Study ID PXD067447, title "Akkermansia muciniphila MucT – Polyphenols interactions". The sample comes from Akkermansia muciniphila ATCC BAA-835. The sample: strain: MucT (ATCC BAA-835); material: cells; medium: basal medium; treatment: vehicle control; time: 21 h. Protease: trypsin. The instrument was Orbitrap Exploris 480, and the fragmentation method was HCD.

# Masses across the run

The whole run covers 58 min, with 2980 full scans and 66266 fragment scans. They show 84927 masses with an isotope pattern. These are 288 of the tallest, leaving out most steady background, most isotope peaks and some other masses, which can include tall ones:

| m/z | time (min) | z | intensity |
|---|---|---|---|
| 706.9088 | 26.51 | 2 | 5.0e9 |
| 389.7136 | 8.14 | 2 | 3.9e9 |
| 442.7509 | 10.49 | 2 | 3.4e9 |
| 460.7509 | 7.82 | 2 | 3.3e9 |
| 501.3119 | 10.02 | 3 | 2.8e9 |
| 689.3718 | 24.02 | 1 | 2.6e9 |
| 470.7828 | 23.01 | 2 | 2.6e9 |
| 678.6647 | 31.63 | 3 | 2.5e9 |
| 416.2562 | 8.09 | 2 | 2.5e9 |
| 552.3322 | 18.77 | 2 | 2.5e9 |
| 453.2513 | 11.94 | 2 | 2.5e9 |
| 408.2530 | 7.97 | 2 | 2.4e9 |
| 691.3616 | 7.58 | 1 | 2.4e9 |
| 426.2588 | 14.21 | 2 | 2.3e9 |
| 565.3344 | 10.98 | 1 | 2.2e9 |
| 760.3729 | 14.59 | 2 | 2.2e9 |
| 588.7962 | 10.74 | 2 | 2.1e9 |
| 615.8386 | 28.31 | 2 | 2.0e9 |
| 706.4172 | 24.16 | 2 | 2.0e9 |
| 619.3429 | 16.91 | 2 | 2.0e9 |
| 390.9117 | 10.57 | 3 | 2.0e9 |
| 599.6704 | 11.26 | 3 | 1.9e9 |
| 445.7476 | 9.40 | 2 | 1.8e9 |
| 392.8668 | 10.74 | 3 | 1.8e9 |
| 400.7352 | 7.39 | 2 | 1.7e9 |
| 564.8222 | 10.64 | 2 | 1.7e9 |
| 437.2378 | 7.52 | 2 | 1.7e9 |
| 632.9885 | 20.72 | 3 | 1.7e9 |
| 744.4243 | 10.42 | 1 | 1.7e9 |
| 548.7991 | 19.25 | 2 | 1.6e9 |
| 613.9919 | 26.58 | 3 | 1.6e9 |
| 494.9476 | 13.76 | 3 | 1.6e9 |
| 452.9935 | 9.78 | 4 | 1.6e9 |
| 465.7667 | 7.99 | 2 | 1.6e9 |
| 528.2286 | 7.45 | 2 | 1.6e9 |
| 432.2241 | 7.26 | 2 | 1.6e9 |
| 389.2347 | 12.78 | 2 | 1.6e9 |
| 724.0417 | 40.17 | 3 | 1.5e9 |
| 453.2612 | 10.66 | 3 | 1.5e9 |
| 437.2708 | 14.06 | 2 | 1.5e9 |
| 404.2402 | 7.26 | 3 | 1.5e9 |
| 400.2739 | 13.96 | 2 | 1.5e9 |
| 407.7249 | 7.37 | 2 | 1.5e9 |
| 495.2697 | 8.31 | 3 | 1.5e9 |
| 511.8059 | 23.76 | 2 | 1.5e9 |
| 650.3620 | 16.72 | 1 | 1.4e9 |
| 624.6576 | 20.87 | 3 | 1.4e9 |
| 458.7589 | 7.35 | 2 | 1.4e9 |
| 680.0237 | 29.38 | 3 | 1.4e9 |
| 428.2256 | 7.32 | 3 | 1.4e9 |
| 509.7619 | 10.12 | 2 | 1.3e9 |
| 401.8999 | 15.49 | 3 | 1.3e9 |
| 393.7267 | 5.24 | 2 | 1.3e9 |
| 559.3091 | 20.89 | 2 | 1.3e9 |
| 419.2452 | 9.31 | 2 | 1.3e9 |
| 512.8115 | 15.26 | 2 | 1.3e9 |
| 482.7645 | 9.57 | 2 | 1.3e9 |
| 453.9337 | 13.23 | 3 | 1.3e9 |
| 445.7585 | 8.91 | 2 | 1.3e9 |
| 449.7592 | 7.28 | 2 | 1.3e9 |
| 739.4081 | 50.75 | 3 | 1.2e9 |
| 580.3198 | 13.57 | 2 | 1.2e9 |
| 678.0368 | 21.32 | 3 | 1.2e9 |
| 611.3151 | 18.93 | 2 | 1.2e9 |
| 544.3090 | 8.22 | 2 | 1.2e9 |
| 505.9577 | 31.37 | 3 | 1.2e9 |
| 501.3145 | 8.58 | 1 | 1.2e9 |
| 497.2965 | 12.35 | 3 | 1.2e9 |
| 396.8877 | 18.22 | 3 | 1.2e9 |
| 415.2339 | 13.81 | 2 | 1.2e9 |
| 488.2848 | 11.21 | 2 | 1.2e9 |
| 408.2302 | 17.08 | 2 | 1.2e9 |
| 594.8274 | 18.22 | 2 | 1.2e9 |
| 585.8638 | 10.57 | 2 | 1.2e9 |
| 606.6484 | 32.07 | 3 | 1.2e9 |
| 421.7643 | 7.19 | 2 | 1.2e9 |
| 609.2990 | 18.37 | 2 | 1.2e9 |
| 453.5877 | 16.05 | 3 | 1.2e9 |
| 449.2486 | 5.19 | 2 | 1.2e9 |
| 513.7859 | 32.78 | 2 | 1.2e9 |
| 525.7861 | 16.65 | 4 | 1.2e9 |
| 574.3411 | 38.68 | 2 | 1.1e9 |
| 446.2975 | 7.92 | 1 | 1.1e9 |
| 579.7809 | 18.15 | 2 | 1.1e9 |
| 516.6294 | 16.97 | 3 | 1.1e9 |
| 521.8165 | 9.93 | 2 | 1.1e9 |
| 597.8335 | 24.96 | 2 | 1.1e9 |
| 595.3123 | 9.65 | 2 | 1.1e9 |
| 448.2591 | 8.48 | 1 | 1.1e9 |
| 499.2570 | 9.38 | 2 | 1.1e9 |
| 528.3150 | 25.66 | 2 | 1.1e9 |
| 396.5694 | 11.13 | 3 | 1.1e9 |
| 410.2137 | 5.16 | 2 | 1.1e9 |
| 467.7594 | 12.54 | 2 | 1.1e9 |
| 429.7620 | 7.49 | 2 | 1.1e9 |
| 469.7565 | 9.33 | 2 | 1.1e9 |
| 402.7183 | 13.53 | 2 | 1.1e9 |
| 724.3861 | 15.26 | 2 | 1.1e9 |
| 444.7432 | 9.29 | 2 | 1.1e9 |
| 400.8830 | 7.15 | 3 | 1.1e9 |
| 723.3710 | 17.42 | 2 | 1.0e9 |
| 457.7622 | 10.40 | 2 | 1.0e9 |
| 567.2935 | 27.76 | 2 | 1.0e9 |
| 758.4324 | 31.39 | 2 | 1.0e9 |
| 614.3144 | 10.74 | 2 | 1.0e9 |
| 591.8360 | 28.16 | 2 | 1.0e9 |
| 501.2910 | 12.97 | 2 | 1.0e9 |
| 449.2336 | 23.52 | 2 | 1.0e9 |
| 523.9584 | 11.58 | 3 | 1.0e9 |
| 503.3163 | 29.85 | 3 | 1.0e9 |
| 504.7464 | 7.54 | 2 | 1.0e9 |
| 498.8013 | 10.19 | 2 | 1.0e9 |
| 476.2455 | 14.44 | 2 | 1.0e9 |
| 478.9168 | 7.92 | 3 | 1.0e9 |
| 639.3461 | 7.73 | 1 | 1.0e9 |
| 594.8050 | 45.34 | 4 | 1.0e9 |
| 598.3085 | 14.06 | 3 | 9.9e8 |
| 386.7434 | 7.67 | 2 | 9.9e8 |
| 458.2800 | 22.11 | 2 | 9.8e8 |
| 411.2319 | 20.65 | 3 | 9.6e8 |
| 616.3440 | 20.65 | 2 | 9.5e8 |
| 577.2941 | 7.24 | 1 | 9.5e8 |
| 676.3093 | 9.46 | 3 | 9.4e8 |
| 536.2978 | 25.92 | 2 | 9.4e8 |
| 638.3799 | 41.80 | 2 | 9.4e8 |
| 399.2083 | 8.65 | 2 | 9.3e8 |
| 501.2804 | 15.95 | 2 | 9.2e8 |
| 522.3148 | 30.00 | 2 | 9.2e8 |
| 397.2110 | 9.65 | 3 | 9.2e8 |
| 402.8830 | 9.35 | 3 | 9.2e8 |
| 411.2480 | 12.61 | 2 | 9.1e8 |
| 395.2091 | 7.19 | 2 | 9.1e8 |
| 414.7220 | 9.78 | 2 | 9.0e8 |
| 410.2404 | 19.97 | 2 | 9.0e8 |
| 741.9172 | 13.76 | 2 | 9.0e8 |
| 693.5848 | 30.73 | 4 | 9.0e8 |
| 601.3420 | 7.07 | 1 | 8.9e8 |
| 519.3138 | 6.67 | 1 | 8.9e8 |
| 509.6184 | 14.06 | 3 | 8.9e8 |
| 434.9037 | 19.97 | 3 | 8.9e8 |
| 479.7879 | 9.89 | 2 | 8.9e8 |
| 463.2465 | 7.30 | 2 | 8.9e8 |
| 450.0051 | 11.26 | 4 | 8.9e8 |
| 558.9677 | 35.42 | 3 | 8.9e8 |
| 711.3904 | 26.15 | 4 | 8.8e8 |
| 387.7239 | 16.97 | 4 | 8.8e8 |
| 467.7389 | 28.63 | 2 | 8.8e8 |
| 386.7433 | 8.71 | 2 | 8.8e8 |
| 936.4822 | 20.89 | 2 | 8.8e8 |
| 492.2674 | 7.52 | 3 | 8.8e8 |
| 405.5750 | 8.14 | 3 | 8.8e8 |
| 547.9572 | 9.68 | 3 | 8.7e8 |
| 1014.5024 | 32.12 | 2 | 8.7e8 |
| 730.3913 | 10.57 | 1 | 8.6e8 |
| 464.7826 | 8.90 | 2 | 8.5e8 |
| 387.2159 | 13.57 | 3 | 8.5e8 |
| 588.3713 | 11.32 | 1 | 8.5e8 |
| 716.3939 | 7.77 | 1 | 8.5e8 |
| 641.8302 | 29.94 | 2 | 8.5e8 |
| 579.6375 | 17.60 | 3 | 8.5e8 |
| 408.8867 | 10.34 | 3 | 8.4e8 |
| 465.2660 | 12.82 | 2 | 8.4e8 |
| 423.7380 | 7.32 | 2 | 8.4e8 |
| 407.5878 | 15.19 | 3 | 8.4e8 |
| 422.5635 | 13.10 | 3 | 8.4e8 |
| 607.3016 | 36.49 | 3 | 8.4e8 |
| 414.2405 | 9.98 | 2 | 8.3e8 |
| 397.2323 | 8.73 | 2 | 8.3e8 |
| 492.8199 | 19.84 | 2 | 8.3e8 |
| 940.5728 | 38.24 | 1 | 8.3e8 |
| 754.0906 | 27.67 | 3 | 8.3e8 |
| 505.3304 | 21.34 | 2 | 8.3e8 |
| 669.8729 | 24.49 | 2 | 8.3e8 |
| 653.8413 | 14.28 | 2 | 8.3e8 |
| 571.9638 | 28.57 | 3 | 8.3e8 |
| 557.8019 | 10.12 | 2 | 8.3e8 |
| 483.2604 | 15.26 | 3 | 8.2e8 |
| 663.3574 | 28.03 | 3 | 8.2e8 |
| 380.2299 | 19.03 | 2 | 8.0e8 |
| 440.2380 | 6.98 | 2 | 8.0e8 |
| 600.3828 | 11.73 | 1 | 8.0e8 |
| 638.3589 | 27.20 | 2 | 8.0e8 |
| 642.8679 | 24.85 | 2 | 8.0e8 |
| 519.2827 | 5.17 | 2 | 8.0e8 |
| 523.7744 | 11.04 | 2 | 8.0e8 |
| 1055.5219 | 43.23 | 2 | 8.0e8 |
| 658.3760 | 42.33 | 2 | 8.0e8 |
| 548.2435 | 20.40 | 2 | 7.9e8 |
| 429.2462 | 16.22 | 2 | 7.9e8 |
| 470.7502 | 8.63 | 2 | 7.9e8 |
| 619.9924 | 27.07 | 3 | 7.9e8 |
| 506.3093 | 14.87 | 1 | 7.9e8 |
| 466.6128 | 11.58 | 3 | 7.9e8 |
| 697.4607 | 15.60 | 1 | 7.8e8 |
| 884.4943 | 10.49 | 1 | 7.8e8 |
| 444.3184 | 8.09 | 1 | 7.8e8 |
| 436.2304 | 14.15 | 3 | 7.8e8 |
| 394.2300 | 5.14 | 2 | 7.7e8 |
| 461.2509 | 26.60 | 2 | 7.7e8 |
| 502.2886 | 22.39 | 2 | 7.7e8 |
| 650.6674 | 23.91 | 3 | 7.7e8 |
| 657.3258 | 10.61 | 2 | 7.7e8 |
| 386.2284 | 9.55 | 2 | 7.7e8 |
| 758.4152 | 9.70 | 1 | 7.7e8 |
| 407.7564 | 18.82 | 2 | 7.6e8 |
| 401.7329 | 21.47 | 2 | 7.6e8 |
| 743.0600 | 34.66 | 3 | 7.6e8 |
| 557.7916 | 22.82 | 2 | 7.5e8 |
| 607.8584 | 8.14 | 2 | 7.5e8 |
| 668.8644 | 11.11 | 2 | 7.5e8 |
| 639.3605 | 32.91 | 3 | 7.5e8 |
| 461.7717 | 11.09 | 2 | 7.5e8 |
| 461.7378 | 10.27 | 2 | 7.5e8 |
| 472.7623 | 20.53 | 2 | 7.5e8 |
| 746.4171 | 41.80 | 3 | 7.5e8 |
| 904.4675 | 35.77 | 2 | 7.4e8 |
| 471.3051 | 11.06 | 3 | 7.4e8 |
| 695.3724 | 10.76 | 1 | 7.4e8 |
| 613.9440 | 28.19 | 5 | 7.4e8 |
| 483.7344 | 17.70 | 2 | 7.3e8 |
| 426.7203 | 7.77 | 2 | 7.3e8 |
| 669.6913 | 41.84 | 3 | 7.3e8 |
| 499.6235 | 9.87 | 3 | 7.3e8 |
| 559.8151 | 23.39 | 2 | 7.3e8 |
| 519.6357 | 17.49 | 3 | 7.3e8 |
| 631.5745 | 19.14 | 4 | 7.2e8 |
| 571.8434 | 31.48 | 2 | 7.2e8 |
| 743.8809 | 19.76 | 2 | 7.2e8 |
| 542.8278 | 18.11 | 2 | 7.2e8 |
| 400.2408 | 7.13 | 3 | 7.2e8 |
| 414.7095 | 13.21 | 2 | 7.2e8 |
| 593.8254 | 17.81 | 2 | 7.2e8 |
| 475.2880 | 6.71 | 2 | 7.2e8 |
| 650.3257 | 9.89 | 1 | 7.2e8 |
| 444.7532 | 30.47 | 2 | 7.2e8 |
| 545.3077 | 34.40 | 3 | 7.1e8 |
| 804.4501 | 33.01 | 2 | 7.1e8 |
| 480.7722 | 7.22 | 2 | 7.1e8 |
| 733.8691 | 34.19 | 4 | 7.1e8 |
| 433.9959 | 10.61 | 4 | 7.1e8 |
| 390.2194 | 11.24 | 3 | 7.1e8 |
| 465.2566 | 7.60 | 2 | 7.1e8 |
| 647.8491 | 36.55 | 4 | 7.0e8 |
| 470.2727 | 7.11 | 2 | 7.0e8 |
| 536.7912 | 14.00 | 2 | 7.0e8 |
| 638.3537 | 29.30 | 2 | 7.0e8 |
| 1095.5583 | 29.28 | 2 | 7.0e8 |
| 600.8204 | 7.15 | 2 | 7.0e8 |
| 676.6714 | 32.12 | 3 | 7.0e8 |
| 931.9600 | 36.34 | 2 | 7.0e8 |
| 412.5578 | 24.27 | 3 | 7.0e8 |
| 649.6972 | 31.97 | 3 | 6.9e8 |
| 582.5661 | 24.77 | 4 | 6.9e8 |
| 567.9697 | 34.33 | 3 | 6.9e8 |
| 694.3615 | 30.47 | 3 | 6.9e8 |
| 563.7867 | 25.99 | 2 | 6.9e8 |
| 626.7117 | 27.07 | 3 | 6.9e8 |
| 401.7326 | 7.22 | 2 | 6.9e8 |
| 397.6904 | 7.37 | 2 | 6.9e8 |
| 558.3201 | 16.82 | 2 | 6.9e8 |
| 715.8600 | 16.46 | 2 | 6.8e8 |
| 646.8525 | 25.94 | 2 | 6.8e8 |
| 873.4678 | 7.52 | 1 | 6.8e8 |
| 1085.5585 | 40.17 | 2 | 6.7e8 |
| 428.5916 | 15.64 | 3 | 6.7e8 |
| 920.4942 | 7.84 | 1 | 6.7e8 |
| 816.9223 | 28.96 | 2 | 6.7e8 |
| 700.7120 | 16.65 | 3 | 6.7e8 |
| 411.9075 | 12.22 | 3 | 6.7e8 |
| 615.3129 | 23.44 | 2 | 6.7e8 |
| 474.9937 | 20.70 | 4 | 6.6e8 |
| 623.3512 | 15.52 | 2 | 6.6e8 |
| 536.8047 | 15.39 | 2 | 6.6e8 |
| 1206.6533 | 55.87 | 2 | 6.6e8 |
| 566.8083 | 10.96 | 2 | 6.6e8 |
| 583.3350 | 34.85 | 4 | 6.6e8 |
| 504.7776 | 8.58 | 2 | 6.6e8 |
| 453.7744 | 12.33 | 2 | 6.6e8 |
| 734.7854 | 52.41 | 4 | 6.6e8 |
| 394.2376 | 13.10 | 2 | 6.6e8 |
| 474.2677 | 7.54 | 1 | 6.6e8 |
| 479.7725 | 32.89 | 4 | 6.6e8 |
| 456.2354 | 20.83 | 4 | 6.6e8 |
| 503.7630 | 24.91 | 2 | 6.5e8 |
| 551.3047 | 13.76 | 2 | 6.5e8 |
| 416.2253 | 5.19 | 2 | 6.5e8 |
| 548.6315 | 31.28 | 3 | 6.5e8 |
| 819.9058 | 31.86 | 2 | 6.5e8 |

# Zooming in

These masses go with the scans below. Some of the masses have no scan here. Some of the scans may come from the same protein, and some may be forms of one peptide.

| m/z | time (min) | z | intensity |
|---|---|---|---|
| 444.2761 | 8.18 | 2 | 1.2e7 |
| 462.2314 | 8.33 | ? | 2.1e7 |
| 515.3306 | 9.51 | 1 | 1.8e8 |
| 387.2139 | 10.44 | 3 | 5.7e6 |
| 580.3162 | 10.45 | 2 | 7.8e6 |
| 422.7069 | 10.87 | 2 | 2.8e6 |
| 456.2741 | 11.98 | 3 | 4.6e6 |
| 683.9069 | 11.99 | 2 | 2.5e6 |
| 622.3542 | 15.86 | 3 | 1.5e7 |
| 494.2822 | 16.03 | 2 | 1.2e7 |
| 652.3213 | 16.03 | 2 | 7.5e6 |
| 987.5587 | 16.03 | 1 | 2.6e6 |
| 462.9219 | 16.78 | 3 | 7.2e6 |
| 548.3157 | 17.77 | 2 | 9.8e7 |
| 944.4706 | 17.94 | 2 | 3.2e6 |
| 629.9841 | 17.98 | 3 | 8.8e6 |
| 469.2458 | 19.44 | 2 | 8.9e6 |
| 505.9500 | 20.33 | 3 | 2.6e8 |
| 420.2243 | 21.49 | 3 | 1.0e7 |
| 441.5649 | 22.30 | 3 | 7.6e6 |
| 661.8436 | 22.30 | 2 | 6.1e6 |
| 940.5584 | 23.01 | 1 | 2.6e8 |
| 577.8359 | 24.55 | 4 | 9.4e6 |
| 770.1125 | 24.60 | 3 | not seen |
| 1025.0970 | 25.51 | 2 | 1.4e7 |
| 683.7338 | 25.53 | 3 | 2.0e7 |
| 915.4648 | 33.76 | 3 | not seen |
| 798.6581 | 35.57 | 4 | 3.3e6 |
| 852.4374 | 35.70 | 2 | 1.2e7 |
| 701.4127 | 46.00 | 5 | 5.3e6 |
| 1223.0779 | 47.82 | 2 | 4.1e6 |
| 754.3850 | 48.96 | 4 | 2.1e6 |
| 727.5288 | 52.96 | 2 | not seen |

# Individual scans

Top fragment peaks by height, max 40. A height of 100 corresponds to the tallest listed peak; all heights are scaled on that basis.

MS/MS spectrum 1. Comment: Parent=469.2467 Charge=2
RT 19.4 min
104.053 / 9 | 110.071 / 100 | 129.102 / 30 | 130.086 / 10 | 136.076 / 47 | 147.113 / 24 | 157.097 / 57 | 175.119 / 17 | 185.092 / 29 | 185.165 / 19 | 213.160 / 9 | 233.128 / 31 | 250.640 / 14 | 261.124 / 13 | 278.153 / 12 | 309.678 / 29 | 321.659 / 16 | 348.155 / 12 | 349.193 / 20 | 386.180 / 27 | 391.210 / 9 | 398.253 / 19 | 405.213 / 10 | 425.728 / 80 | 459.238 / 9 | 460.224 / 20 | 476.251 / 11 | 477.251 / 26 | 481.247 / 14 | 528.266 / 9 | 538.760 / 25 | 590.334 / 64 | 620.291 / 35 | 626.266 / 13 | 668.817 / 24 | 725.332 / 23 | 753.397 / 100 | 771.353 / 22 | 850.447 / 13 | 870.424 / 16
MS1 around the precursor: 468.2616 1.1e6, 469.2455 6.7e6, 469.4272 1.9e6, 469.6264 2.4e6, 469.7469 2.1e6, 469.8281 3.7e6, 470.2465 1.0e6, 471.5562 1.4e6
Rank 1: SPYLQAMK, probability 99%
Ion assignments:
104.05 Imm-M
129.10 y1-H2O
130.09 y1-NH3
136.08 Imm-Y
147.11 y1
157.10 a2
185.09 b2
261.12 y2-NH3
278.15 y2
348.16 b3
349.19 y3
405.21 int YLQ
425.73 y7 2+
459.24 y4-H2O
460.22 y4-NH3
476.25 int YLQA
477.25 y4
590.33 y5
753.40 y6
850.45 y7
Another precursor seems to contribute: RFSHNEVHPYDEVDWTRR [z=5] - y1 175.12, b3 391.21, b4 528.27, b6 771.35, b7 870.42

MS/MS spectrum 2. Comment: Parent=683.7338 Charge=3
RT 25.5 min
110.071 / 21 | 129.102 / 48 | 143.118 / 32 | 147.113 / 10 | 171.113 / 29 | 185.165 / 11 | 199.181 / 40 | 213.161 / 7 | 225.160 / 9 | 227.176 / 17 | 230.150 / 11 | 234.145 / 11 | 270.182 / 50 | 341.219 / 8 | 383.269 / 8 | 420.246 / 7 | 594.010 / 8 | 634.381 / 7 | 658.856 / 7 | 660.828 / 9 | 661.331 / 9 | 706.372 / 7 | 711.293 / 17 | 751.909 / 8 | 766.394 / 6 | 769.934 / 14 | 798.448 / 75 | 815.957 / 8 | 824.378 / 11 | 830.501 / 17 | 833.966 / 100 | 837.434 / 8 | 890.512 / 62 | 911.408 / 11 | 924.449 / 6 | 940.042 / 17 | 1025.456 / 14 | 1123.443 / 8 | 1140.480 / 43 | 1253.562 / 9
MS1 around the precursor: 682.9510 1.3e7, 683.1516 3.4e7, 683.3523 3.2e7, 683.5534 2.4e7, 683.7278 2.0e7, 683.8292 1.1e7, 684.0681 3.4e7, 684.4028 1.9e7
Rank 1: GIVLAGGSGTRLHPVTLSVSK, probability 99%
Ion assignments:
110.07 Imm-H
129.10 y1-H2O
143.12 a2
147.11 y1
171.11 b2
185.17 int IV-CO
213.16 int IV
234.15 y2
270.18 b3
341.22 int VLAG
383.27 b4
420.25 y4
594.01 y18 3+
634.38 y6
769.93 y15 2+
798.45 y16 2+
830.50 y8
833.97 y17 2+
890.51 y18 2+
940.04 y19 2+
Another precursor seems to contribute: ILDNSIEDYER [z=2] - b2 227.18, y5 711.29, y6 824.38, y7 911.41, y8 1025.46, y9 1140.48, y10 1253.56

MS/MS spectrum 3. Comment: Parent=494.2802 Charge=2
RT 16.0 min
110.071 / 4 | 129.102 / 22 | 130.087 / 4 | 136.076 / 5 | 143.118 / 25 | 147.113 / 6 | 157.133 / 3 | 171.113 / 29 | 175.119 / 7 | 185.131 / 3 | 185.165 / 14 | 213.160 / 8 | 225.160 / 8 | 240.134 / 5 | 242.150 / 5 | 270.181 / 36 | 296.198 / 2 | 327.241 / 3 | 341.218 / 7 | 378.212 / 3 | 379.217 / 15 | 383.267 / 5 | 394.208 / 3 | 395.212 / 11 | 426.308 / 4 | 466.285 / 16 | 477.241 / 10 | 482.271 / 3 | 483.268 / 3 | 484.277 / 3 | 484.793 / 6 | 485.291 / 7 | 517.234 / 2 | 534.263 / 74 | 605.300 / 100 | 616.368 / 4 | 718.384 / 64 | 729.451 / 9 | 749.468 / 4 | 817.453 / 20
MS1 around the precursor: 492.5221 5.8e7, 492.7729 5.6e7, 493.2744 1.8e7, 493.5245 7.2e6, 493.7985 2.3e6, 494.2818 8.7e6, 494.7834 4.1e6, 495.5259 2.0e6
Against scan 2, this peptide measures about 1061.63 Da lighter. The peaks in common include scan 2's b2, b3 and b4.
Rank 1: GIVLAGGSGTR, probability 90%
Ion assignments:
143.12 a2
171.11 b2
175.12 y1
185.17 int IV-CO
213.16 int IV
242.15 int LAG
270.18 b3
341.22 int VLAG
383.27 b4
477.24 y5
517.23 y6-NH3
534.26 y6
605.30 y7
718.38 y8
817.45 y9

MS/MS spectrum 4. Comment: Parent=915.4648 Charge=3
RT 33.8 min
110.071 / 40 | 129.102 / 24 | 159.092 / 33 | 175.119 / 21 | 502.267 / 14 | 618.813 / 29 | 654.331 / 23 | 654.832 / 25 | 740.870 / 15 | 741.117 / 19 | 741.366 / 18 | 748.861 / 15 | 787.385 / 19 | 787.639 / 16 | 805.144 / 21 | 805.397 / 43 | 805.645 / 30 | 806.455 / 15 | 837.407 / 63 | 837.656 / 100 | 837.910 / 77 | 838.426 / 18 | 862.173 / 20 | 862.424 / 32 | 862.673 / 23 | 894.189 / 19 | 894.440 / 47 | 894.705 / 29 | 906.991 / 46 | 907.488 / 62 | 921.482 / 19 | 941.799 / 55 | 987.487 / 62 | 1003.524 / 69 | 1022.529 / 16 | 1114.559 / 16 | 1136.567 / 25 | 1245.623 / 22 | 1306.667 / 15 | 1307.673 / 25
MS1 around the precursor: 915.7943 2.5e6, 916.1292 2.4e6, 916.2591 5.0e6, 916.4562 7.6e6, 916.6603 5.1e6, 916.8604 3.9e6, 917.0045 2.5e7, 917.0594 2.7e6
Rank 1: GHIVREIDAMGGAMGLNTDATAIQFR, probability 90%
Ion assignments:
110.07 Imm-H
175.12 y1
618.81 b12 2+
654.33 b13 2+
654.83 b13 2+ M+1
806.46 y7
921.48 y8
1022.53 y9
1136.57 y10
1306.67 y12

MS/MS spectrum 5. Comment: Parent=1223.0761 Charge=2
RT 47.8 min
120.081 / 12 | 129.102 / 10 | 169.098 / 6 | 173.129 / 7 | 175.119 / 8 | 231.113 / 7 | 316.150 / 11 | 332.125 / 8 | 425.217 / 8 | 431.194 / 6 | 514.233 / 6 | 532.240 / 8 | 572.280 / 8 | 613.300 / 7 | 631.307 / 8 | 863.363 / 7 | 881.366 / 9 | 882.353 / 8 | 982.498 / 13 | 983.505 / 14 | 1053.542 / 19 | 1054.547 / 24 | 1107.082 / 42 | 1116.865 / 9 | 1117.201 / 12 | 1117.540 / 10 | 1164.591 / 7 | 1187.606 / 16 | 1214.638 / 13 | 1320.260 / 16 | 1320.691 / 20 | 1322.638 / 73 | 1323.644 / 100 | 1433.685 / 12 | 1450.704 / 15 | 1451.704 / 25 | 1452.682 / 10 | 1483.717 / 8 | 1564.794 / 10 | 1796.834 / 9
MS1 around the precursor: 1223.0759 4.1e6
Rank 1: SIDFSVCEIQPGDAPEALFSYR via the M+1 peak, probability 70%; alternatively SIDFSVCEIQ(+0.98)PGDAPEALFSYR, probability 15%
Ion assignments, assuming the first:
120.08 Imm-F
173.13 a2
175.12 y1
316.15 b3
332.13 int VCE
425.22 y3
532.24 b5-H2O
572.28 y4
613.30 y11 2+
631.31 b6-H2O
863.36 b8-H2O
881.37 b8
982.50 y8
983.51 y8 M+1
1053.54 y9
1054.55 y9 M+1
1322.64 y12
1323.64 y12 M+1
1433.69 y13-NH3
1450.70 y13
1451.70 y13 M+1

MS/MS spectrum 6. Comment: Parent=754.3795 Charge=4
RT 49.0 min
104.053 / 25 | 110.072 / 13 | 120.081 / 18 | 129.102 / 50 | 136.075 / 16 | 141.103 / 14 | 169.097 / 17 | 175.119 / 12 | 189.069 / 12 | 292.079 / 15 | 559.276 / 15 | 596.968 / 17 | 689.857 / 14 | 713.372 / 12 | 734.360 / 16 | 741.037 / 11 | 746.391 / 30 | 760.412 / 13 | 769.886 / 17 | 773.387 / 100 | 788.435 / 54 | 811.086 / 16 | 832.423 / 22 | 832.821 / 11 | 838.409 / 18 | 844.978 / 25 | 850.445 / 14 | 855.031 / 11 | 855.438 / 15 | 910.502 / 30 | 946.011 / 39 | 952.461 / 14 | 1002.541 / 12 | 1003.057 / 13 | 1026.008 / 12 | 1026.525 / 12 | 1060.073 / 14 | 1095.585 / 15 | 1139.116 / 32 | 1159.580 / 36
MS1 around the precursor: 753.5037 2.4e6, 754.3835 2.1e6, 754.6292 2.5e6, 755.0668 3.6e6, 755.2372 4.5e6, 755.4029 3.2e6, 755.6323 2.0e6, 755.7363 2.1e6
Rank 1: MGCASSSLSADLAMLGFQVERLKTGTSPR via the M+1 peak, probability 90%
Ion assignments:
104.05 Imm-M
120.08 Imm-F
175.12 y1
189.07 b2
292.08 b3
788.44 y14 2+
844.98 y15 2+
910.50 y16 2+
946.01 y17 2+
1060.07 y19 2+
1095.59 y20 2+
1139.12 y21 2+

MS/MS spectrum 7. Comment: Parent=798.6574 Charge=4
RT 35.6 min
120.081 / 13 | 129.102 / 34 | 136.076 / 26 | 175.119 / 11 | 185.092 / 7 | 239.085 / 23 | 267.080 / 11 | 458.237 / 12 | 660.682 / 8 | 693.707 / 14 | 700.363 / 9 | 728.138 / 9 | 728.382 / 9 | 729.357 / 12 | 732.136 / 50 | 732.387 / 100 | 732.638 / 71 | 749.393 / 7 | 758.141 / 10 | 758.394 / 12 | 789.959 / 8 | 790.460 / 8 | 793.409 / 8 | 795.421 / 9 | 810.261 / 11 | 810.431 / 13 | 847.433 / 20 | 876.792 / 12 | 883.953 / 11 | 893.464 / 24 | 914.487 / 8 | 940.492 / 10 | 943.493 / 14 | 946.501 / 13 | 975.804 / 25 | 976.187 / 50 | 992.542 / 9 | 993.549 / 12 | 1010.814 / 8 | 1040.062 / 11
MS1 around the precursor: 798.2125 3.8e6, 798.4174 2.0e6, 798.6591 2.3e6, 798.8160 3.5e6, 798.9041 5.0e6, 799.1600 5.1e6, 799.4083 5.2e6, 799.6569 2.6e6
Rank 1: YCPSIEDKIVRFAEKNSHQVFLEPEGR, probability 90%
Ion assignments:
120.08 Imm-F
136.08 Imm-Y
175.12 y1
239.09 a2
267.08 b2
458.24 y4
700.36 y6
732.14 y25 4+
732.39 y25 4+ M+1
732.64 y25 4+ M+2
847.43 y7
876.79 y22 3+
914.49 y23 3+
943.49 y24 3+
946.50 y8

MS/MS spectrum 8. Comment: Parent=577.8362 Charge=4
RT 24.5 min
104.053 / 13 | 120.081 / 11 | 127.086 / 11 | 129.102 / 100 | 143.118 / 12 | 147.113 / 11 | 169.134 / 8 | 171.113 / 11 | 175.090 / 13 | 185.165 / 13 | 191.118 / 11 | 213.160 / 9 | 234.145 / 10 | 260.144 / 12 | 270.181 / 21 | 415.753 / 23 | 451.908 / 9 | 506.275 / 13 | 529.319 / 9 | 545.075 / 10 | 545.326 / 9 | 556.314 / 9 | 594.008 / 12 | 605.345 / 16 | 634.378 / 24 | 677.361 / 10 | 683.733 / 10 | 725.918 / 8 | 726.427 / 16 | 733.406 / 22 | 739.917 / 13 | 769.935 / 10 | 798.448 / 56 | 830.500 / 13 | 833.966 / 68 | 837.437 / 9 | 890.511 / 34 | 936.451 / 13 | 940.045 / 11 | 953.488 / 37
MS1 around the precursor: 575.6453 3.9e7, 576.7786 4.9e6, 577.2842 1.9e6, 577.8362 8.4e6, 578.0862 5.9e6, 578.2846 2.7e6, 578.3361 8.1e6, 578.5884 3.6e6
Compared with scan 2, the neutral mass is about 259.14 Da heavier. The peaks in common include that scan's y6, y8, y15 2+, y16 2+, y17 2+, y18 2+, y18 3+ and y19 2+. Shifted by that mass: that scan's b3 to 529.32 (b5 here).
Rank 1: MKGIVLAGGSGTRLHPVTLSVSK, probability 99%
Ion assignments:
104.05 Imm-M
129.10 y1-H2O
143.12 int GI-CO
147.11 y1
171.11 int GI
185.17 int IV-CO
213.16 int IV
234.15 y2
260.14 b2
270.18 int GIV
415.75 y8 2+
529.32 b5
545.08 y22 4+
545.33 y22 4+ M+1
556.31 y17 3+
594.01 y18 3+
634.38 y6
683.73 y21 3+
726.43 y22 3+
739.92 b15 2+
769.94 y15 2+
798.45 y16 2+
830.50 y8
833.97 y17 2+
890.51 y18 2+
940.05 y19 2+
Another precursor seems to contribute: AMGYQVVMTR [z=2] - y4 506.28, y5 605.35, y6 733.41, y8 953.49

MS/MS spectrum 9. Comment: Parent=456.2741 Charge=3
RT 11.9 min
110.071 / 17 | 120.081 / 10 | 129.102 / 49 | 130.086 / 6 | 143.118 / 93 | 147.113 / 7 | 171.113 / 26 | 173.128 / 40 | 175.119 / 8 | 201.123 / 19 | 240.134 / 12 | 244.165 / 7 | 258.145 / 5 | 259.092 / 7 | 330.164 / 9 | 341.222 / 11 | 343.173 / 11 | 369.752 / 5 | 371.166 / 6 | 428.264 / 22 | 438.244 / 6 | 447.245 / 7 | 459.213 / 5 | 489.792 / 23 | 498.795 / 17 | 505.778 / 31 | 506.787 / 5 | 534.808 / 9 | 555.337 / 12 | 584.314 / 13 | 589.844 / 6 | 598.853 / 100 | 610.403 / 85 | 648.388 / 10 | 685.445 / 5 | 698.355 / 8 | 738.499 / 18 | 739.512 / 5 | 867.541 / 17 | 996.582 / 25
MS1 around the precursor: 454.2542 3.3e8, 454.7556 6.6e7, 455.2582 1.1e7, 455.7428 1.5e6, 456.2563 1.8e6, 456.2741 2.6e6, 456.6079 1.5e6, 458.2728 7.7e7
Rank 1: AVSIEEKPLRPK, probability 99%
Ion assignments:
129.10 y1-H2O
130.09 y1-NH3
143.12 a2
147.11 y1
171.11 b2
173.13 int SI-CO
201.12 int SI
240.13 b3-H2O
244.17 y2
258.15 b3
259.09 int EE
330.16 int SIE
369.75 y6 2+
489.79 y8-H2O 2+
498.80 y8 2+
555.34 y9 2+
589.84 y10-H2O 2+
598.85 y10 2+
610.40 y5
648.39 y11 2+
738.50 y6
867.54 y7
996.58 y8

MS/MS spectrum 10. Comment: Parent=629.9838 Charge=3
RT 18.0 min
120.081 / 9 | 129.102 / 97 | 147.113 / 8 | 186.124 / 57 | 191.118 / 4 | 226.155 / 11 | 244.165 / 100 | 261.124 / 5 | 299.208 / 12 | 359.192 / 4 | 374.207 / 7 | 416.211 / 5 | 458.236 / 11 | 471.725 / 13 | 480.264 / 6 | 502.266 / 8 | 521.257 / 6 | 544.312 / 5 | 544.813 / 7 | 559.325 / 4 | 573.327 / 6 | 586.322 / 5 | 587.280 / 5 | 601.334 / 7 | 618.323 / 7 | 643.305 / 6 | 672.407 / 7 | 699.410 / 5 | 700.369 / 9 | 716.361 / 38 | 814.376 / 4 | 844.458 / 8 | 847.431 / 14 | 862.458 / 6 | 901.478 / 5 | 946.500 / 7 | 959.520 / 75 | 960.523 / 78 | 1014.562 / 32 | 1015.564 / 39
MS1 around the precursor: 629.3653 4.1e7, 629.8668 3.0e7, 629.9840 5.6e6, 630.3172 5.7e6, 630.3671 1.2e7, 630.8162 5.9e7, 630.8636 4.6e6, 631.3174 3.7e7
Compared with scan 7, this peptide measures about 1303.67 Da lighter. The peaks in common include scan 7's y4, y6, y7 and y8.
Rank 1: FAEKNSHQVFLEPEGR, probability 90%
Ion assignments:
120.08 Imm-F
191.12 a2
458.24 y4
471.73 b8 2+
521.26 b9 2+
587.28 y5
700.37 y6
847.43 y7
946.50 y8
Another precursor seems to contribute: IGKPYIQVDPK [z=2] - y1 147.11, y2 244.17, b3 299.21, y3 359.19, b5 559.33, y5 586.32, b6 672.41, y8 959.52, b9 1014.56

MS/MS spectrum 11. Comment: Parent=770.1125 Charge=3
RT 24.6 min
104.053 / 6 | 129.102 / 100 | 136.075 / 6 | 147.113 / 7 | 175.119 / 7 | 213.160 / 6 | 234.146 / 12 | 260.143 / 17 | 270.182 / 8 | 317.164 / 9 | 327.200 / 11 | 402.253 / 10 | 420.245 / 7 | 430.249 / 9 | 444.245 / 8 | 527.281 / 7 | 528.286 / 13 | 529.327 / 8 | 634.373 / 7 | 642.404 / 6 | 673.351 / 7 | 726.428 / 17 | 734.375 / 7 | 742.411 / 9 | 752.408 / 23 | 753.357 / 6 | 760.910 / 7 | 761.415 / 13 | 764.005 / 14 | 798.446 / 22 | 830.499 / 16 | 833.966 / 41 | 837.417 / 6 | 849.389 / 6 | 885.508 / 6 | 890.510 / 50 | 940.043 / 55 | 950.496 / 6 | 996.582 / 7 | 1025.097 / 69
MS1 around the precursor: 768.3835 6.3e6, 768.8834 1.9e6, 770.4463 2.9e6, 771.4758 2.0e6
The same neutral mass as scan 8, in a different charge state and at about the same time. Shared peaks include that scan's y2, y6, y8, y16 2+, y17 2+, y18 2+, y19 2+ and y22 3+.
Rank 1: MKGIVLAGGSGTRLHPVTLSVSK, probability 99%
Ion assignments:
104.05 Imm-M
129.10 y1-H2O
147.11 y1
213.16 int IV
234.15 y2
260.14 b2
270.18 int GIV
317.16 b3
402.25 a4
420.25 y4
430.25 b4
528.29 b12-NH3 2+
634.37 y6
642.40 b6
726.43 y22 3+
798.45 y16 2+
830.50 y8
833.97 y17 2+
890.51 y18 2+
940.04 y19 2+
996.58 y20 2+
1025.10 y21 2+

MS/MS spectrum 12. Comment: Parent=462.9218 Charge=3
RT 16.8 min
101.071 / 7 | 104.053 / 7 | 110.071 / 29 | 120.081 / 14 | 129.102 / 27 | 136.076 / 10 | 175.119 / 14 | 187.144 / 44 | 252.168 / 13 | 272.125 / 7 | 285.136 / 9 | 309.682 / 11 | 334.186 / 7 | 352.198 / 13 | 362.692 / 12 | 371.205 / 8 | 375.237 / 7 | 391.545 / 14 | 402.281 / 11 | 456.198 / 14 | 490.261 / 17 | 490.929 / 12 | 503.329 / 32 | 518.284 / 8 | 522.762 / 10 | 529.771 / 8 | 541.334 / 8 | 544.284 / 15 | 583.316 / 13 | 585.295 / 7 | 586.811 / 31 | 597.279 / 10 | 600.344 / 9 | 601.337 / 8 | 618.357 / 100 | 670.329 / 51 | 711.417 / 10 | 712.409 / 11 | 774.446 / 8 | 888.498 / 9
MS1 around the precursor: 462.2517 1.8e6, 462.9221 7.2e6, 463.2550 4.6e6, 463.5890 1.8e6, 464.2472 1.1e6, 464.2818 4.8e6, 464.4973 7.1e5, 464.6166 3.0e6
Rank 1: TLHFNGVDTVRK, probability 99%
Ion assignments:
110.07 Imm-H
120.08 Imm-F
129.10 y1-H2O
187.14 a2
252.17 y4 2+
272.13 int GVD
285.14 int HF
309.68 y5 2+
334.19 b3-H2O
352.20 b3
391.55 y10 3+
402.28 y3
456.20 int HFNG
503.33 y4
518.28 y9 2+
586.81 y10 2+
600.34 y5-H2O
618.36 y5
670.33 b6
774.45 y7

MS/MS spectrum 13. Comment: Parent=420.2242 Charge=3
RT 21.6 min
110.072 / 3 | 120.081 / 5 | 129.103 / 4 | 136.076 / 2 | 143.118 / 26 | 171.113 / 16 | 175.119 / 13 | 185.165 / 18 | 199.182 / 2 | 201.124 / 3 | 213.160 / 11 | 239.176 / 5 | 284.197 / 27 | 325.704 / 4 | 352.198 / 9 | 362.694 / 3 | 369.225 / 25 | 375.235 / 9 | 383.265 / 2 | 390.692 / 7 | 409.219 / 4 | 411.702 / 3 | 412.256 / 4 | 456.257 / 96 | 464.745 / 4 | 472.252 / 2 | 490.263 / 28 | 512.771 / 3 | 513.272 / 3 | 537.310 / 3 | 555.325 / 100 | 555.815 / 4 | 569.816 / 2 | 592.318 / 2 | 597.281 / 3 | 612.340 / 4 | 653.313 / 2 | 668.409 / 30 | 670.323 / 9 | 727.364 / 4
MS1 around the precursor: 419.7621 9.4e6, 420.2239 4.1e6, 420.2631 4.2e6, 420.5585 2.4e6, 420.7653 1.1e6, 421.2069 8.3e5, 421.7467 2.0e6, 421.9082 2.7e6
Relative to scan 12, this peptide measures about 128.09 Da lighter. Shared peaks include scan 12's b3. Moved by the same mass: that scan's y4 to 375.24 (y3 here), y5 to 490.26 (y4 here).
Rank 1: TLHFNGVDTVR, probability 99%
Ion assignments:
110.07 Imm-H
120.08 Imm-F
175.12 y1
352.20 b3
375.24 y3
472.25 y4-H2O
490.26 y4
Another precursor seems to contribute: GLIVSPPR [z=2] - b2 171.11, b3 284.20, y3 369.23, b4 383.27, y4 456.26, y5 555.33, y6 668.41

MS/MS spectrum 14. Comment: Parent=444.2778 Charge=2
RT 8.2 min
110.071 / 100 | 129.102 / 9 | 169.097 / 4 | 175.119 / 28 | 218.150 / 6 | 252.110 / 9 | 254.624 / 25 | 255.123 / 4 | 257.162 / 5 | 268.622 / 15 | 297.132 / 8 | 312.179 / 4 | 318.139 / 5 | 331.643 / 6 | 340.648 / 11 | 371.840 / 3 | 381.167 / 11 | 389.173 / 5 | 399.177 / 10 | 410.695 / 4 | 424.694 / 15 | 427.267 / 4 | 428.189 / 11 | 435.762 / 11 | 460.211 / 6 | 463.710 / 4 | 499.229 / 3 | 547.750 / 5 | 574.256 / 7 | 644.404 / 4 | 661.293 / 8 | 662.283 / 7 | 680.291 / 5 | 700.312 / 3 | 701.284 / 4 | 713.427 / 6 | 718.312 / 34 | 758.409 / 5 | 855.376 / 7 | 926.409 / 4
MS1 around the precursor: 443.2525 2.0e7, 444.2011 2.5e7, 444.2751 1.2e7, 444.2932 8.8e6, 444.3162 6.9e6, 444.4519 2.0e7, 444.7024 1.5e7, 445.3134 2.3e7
Rank 1: no reliable match

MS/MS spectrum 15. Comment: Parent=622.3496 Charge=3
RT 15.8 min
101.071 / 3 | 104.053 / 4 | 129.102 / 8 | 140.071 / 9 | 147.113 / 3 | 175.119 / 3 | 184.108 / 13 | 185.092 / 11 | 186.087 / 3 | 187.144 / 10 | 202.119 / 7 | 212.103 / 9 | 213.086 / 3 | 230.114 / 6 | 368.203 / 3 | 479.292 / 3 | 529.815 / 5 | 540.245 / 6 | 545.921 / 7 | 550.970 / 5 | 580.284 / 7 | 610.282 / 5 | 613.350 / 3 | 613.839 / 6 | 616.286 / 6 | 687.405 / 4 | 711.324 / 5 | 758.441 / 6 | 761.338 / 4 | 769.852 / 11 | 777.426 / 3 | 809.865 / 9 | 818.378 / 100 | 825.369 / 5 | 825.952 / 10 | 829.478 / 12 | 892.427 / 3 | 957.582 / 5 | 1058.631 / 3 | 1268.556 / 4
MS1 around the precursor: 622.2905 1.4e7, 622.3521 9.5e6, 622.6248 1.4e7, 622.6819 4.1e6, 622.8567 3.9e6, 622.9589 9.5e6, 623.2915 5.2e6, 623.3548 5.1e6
Rank 1: TIPSDIDYKHVHALKK, probability 60%
Ion assignments:
129.10 y1-H2O
147.11 y1
187.14 a2
550.97 y14 3+
777.43 y13 2+
825.95 y14 2+
Another precursor seems to contribute: QTPGGRPTNMNMNQYR [z=3] - y1 175.12, b2 230.11, y4 580.28, y5 711.32, y6 825.37, y10 1268.56

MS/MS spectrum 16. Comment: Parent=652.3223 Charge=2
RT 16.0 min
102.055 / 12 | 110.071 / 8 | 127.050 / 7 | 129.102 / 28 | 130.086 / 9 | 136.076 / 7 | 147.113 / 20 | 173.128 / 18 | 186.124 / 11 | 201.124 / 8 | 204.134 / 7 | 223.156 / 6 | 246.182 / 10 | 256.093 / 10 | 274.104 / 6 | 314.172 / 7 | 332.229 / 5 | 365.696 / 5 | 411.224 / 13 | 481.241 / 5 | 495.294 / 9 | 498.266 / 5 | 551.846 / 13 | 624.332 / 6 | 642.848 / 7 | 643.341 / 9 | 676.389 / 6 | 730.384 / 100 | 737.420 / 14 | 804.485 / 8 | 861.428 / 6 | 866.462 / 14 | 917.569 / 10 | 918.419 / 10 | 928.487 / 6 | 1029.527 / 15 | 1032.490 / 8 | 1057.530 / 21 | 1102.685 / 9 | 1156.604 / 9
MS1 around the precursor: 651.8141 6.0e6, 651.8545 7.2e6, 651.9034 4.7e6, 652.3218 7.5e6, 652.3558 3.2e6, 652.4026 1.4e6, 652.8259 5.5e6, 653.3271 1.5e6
Rank 1: GSEYELEYKGK via the M+1 peak, probability 90%
Ion assignments:
102.06 Imm-E
127.05 b2-H2O
129.10 y1-H2O
130.09 y1-NH3
136.08 Imm-Y
147.11 y1
186.12 y2-H2O
204.13 y2
256.09 b3-H2O
274.10 b3
332.23 y3
495.29 y4
624.33 y5
737.42 y6
866.46 y7
1029.53 y8
Another precursor seems to contribute: SIGKLKVTSLEK [z=2] - b2 201.12, y6 676.39, y7 804.49, y8 917.57, y10 1102.69

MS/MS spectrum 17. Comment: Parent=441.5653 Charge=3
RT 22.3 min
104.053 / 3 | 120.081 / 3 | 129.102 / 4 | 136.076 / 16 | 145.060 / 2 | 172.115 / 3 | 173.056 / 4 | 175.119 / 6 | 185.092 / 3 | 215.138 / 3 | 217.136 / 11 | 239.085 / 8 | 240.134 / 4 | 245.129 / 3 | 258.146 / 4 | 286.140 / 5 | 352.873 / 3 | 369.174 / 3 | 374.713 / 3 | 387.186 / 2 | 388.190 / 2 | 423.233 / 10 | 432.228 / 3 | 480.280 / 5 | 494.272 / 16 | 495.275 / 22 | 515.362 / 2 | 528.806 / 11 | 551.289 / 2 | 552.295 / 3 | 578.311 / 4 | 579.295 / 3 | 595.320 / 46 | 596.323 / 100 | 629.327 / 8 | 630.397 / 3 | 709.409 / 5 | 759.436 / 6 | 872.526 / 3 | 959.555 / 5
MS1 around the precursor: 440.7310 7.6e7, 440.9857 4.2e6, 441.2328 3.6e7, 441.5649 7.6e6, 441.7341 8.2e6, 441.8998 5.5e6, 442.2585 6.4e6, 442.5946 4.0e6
Rank 1: YCPSIEDKIVR, probability 99%
Ion assignments:
136.08 Imm-Y
175.12 y1
239.09 a2
352.87 y9 3+
480.28 y8 2+
515.36 y4
528.81 y9 2+
630.40 y5
759.44 y6
872.53 y7
959.56 y8
Another precursor seems to contribute: DGITATFR [z=2] - b2 173.06, b3 286.14, b4 387.19, y3 423.23, y4 494.27, y5 595.32

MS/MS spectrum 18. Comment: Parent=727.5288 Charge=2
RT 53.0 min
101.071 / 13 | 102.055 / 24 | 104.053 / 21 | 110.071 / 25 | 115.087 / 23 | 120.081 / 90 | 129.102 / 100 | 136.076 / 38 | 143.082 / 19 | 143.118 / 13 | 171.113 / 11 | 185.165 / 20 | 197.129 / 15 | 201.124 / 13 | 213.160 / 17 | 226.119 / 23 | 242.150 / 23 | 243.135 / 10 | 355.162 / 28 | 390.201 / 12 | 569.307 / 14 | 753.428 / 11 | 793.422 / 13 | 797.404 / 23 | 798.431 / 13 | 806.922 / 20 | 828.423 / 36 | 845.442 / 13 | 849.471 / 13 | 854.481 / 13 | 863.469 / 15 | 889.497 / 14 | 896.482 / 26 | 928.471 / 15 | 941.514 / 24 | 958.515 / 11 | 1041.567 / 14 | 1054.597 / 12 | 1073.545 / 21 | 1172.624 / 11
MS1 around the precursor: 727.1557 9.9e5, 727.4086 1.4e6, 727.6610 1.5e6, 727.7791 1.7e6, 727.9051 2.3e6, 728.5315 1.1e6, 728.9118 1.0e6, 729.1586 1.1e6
Rank 1: not identified
Some peaks fit a peptide that may have been co-isolated: IVDPVSGEVIVDINDLINEK [z=3] - b2 213.16, y3 390.20, b8 797.40, y7 845.44, y8 958.52, y9 1073.55

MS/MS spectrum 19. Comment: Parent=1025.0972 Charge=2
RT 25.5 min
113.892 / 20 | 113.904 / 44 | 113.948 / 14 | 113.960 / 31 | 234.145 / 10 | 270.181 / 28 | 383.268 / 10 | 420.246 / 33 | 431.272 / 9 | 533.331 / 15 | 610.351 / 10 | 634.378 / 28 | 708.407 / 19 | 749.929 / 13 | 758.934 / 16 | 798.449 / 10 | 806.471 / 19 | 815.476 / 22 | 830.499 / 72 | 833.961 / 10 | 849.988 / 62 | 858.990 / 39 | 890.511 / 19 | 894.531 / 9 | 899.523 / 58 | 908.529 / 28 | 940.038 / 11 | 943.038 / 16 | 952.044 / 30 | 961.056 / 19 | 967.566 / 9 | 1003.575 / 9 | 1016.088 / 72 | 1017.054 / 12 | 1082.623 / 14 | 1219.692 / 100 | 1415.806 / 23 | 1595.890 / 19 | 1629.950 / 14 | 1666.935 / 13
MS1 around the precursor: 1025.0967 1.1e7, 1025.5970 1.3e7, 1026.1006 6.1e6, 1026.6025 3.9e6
Same neutral mass as scan 2, at another charge and at about the same time. Shared peaks include that scan's y2, y4, y6, y8, y16 2+, y17 2+, y18 2+ and y19 2+.
Rank 1: GIVLAGGSGTRLHPVTLSVSK, probability 99%
Ion assignments:
234.15 y2
270.18 b3
383.27 b4
420.25 y4
533.33 y5
610.35 b13 2+
634.38 y6
708.41 b15 2+
749.93 b16-H2O 2+
758.93 b16 2+
798.45 y16 2+
806.47 b17-H2O 2+
815.48 b17 2+
830.50 y8
833.96 y17 2+
849.99 b18-H2O 2+
858.99 b18 2+
890.51 y18 2+
899.52 b19-H2O 2+
908.53 b19 2+
940.04 y19 2+
943.04 b20-H2O 2+
952.04 b20 2+
967.57 y9
1016.09 p-H2O 2+
1082.62 b12
1219.69 b13
1415.81 b15
1595.89 y16
1629.95 b17
1666.94 y17

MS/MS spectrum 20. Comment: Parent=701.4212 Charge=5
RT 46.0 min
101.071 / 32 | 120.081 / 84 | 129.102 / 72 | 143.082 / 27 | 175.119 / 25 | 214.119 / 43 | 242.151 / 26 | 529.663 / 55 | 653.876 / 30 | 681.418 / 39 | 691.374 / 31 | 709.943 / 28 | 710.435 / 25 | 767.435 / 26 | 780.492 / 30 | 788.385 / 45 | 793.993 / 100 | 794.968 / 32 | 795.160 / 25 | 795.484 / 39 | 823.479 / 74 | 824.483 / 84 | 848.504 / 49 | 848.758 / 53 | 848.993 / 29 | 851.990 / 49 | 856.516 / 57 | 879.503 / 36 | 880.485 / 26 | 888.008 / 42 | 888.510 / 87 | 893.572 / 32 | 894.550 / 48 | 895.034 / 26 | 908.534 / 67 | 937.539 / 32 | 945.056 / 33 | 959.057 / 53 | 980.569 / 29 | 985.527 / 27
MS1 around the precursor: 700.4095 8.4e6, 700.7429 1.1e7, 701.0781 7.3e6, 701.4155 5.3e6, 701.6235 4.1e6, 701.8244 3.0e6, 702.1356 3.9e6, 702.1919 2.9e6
Rank 1: LGNIRPATIGQASRIPGITPADIALLLVHLQKR, probability 90%
Ion assignments:
101.07 Imm-Q
175.12 y1
529.66 y14 3+
681.42 y5
709.94 y12 2+
780.49 y6
793.99 y14 2+
795.48 a8
823.48 b8
851.99 b17 2+
856.52 y24 3+
893.57 y7
908.53 b18 2+
959.06 b19 2+

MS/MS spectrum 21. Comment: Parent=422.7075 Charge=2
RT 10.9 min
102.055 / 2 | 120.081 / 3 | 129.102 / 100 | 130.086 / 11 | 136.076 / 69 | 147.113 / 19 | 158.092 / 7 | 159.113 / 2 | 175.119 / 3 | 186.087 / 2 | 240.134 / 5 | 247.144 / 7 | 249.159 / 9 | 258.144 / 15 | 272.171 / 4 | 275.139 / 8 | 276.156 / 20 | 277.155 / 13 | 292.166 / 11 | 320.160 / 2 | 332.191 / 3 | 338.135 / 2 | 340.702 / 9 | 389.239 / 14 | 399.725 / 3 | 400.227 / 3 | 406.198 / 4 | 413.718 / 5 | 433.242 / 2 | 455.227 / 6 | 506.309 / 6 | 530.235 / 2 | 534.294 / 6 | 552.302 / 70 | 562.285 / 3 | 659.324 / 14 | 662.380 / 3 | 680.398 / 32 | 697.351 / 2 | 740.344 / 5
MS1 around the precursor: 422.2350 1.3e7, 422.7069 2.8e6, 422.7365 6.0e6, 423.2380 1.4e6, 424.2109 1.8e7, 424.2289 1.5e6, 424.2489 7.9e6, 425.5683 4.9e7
Rank 1: TPSAPDEK, probability 45%
Ion assignments:
102.06 Imm-E
129.10 y1-H2O
130.09 y1-NH3
147.11 y1
258.14 a3
276.16 y2

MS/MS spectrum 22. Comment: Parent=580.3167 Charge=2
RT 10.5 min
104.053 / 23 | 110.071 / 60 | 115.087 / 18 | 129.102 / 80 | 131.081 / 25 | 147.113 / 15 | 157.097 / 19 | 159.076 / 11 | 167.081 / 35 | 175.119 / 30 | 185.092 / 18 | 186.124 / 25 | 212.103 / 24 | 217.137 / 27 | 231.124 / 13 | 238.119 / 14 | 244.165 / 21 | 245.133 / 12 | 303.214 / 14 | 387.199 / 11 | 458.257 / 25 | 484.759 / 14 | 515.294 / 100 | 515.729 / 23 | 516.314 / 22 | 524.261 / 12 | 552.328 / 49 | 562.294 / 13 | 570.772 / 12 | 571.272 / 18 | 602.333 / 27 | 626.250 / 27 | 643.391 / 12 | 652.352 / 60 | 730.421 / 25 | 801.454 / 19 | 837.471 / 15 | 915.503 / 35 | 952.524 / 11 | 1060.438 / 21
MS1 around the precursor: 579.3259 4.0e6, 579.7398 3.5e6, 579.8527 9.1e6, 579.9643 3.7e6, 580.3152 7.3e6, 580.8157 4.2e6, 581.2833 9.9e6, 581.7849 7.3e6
Rank 1: MLNASKGPSVR, probability 99%
Ion assignments:
104.05 Imm-M
175.12 y1
217.14 a2
245.13 b2
458.26 y9 2+
515.29 y5
643.39 y6
730.42 y7
801.45 y8
915.50 y9

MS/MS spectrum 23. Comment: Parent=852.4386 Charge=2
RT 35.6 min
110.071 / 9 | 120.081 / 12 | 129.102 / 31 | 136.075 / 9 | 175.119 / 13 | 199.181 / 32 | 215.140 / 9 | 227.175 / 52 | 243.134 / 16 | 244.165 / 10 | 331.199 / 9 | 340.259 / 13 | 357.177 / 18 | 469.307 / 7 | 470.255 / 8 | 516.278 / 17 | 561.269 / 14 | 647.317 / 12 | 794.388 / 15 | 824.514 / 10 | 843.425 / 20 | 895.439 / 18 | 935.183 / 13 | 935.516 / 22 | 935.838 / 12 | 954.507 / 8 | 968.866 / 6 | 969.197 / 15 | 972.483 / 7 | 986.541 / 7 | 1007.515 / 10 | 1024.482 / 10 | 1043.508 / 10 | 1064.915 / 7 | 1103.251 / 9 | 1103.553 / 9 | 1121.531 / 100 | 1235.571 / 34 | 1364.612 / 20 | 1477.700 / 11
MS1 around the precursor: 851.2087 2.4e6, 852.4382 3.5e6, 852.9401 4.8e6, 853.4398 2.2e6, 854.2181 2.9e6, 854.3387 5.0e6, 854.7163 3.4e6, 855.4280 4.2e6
Rank 1: LLLENPETFMGQSPK, probability 99%
Ion assignments:
120.08 Imm-F
129.10 y1-H2O
199.18 a2
215.14 int LE-CO
227.18 b2
243.13 int LE
244.17 y2
331.20 y3
340.26 b3
357.18 int LEN
469.31 b4
516.28 y5
561.27 y10 2+
647.32 y6
794.39 y7
843.43 p-H2O 2+
895.44 y8
1024.48 y9
1121.53 y10
1235.57 y11
1364.61 y12
1477.70 y13

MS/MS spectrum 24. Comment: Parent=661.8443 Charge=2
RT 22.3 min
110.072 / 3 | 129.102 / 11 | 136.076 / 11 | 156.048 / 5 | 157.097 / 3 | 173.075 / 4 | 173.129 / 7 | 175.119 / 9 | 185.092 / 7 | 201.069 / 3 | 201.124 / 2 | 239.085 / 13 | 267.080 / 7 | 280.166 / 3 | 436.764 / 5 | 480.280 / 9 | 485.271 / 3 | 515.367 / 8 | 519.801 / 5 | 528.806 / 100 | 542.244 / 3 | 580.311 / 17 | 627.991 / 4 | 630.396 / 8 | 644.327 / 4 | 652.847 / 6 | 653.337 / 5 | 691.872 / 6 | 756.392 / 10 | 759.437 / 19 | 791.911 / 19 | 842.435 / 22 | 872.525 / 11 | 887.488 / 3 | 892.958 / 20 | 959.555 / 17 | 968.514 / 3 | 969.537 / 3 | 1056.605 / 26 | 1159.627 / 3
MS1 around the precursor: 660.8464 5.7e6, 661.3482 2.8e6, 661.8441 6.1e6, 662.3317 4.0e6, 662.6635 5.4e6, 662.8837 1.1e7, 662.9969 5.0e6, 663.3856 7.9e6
Same neutral mass as scan 17, in a different charge state and at about the same time. The peaks in common include that scan's y1, y4, y5, y6, y7, y8, y8 2+ and y9 2+.
Rank 1: YCPSIEDKIVR, probability 99%
Ion assignments:
136.08 Imm-Y
157.10 int PS-CO
173.08 int CP-CO
173.13 int SI-CO
175.12 y1
185.09 int PS
201.07 int CP
201.12 int SI
239.09 a2
267.08 b2
436.76 y7 2+
480.28 y8 2+
515.37 y4
519.80 y9-H2O 2+
528.81 y9 2+
542.24 int PSIED
580.31 y10 2+
630.40 y5
759.44 y6
872.53 y7
959.56 y8
1056.61 y9

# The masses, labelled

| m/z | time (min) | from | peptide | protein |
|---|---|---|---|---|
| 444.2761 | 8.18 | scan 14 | unknown | - |
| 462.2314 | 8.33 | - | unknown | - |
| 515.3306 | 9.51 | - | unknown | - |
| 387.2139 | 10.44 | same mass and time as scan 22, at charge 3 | MLNASKGPSVR | mnmG |
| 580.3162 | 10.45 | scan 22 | MLNASKGPSVR | mnmG |
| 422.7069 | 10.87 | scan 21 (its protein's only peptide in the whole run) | TPSAPDEK (only a guess) | Uncharacterized protein (A0AAX0WMD1), if the peptide is right (rests on one peptide) |
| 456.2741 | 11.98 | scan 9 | AVSIEEKPLRPK | Glucose-1-phosphate thymidylyltransferase (B2UMA3) |
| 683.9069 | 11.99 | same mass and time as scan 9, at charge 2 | AVSIEEKPLRPK | Glucose-1-phosphate thymidylyltransferase (B2UMA3) |
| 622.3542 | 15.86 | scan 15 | TIPSDIDYKHVHALKK (uncertain) | mnmG, if the peptide is right |
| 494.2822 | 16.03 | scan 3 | GIVLAGGSGTR | Glucose-1-phosphate thymidylyltransferase (B2UMA3) |
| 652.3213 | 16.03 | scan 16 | GSEYELEYKGK via the M+1 peak | murE |
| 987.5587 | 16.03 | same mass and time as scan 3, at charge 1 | GIVLAGGSGTR | Glucose-1-phosphate thymidylyltransferase (B2UMA3) |
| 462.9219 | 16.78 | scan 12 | TLHFNGVDTVRK | chitinase (B2UPU3) |
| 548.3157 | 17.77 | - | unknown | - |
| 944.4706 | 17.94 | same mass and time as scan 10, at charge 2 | FAEKNSHQVFLEPEGR | mnmG |
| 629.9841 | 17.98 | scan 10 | FAEKNSHQVFLEPEGR | mnmG |
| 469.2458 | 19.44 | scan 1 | SPYLQAMK | chitinase (B2UPU3) |
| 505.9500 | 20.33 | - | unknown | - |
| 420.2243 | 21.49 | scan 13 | TLHFNGVDTVR | chitinase (B2UPU3) |
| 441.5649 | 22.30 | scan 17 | YCPSIEDKIVR | mnmG |
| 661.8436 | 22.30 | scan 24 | YCPSIEDKIVR | mnmG |
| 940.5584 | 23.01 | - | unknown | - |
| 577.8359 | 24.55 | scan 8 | MKGIVLAGGSGTRLHPVTLSVSK | Glucose-1-phosphate thymidylyltransferase (B2UMA3) |
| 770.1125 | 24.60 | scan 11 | MKGIVLAGGSGTRLHPVTLSVSK | Glucose-1-phosphate thymidylyltransferase (B2UMA3) |
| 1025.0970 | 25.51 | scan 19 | GIVLAGGSGTRLHPVTLSVSK | Glucose-1-phosphate thymidylyltransferase (B2UMA3) |
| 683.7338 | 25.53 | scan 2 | GIVLAGGSGTRLHPVTLSVSK | Glucose-1-phosphate thymidylyltransferase (B2UMA3) |
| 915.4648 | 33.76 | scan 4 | GHIVREIDAMGGAMGLNTDATAIQFR | mnmG |
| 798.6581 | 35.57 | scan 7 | YCPSIEDKIVRFAEKNSHQVFLEPEGR | mnmG |
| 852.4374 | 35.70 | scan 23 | LLLENPETFMGQSPK | TatD-related deoxyribonuclease (B2UQT2) |
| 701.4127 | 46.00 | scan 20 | LGNIRPATIGQASRIPGITPADIALLLVHLQKR | mnmG |
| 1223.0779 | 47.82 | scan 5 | SIDFSVCEIQPGDAPEALFSYR via the M+1 peak (uncertain) | mnmG |
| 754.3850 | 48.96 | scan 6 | MGCASSSLSADLAMLGFQVERLKTGTSPR via the M+1 peak | mnmG |
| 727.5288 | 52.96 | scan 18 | unknown | - |

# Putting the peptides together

- Scans 1, 12 and 13: 3 peptides of chitinase (Amuc_2164, B2UPU3). These scans cover residues 395-402 and 946-957 of its 1233 residues.
- Scans 2, 3, 8, 9, 11 and 19: 4 peptides of Glucose-1-phosphate thymidylyltransferase (Amuc_0208, B2UMA3). These scans cover residues 1-23 and 154-165 of its 287 residues.
- Scans 4, 5, 6, 7, 10, 17, 20, 22 and 24: 8 peptides of tRNA uridine 5-carboxymethylaminomethyl modification enzyme MnmG (mnmG, B2UQB0). These scans cover residues 62-98, 181-209, 214-235, 299-325 and 591-623 of its 628 residues. Scan 15 may belong here too.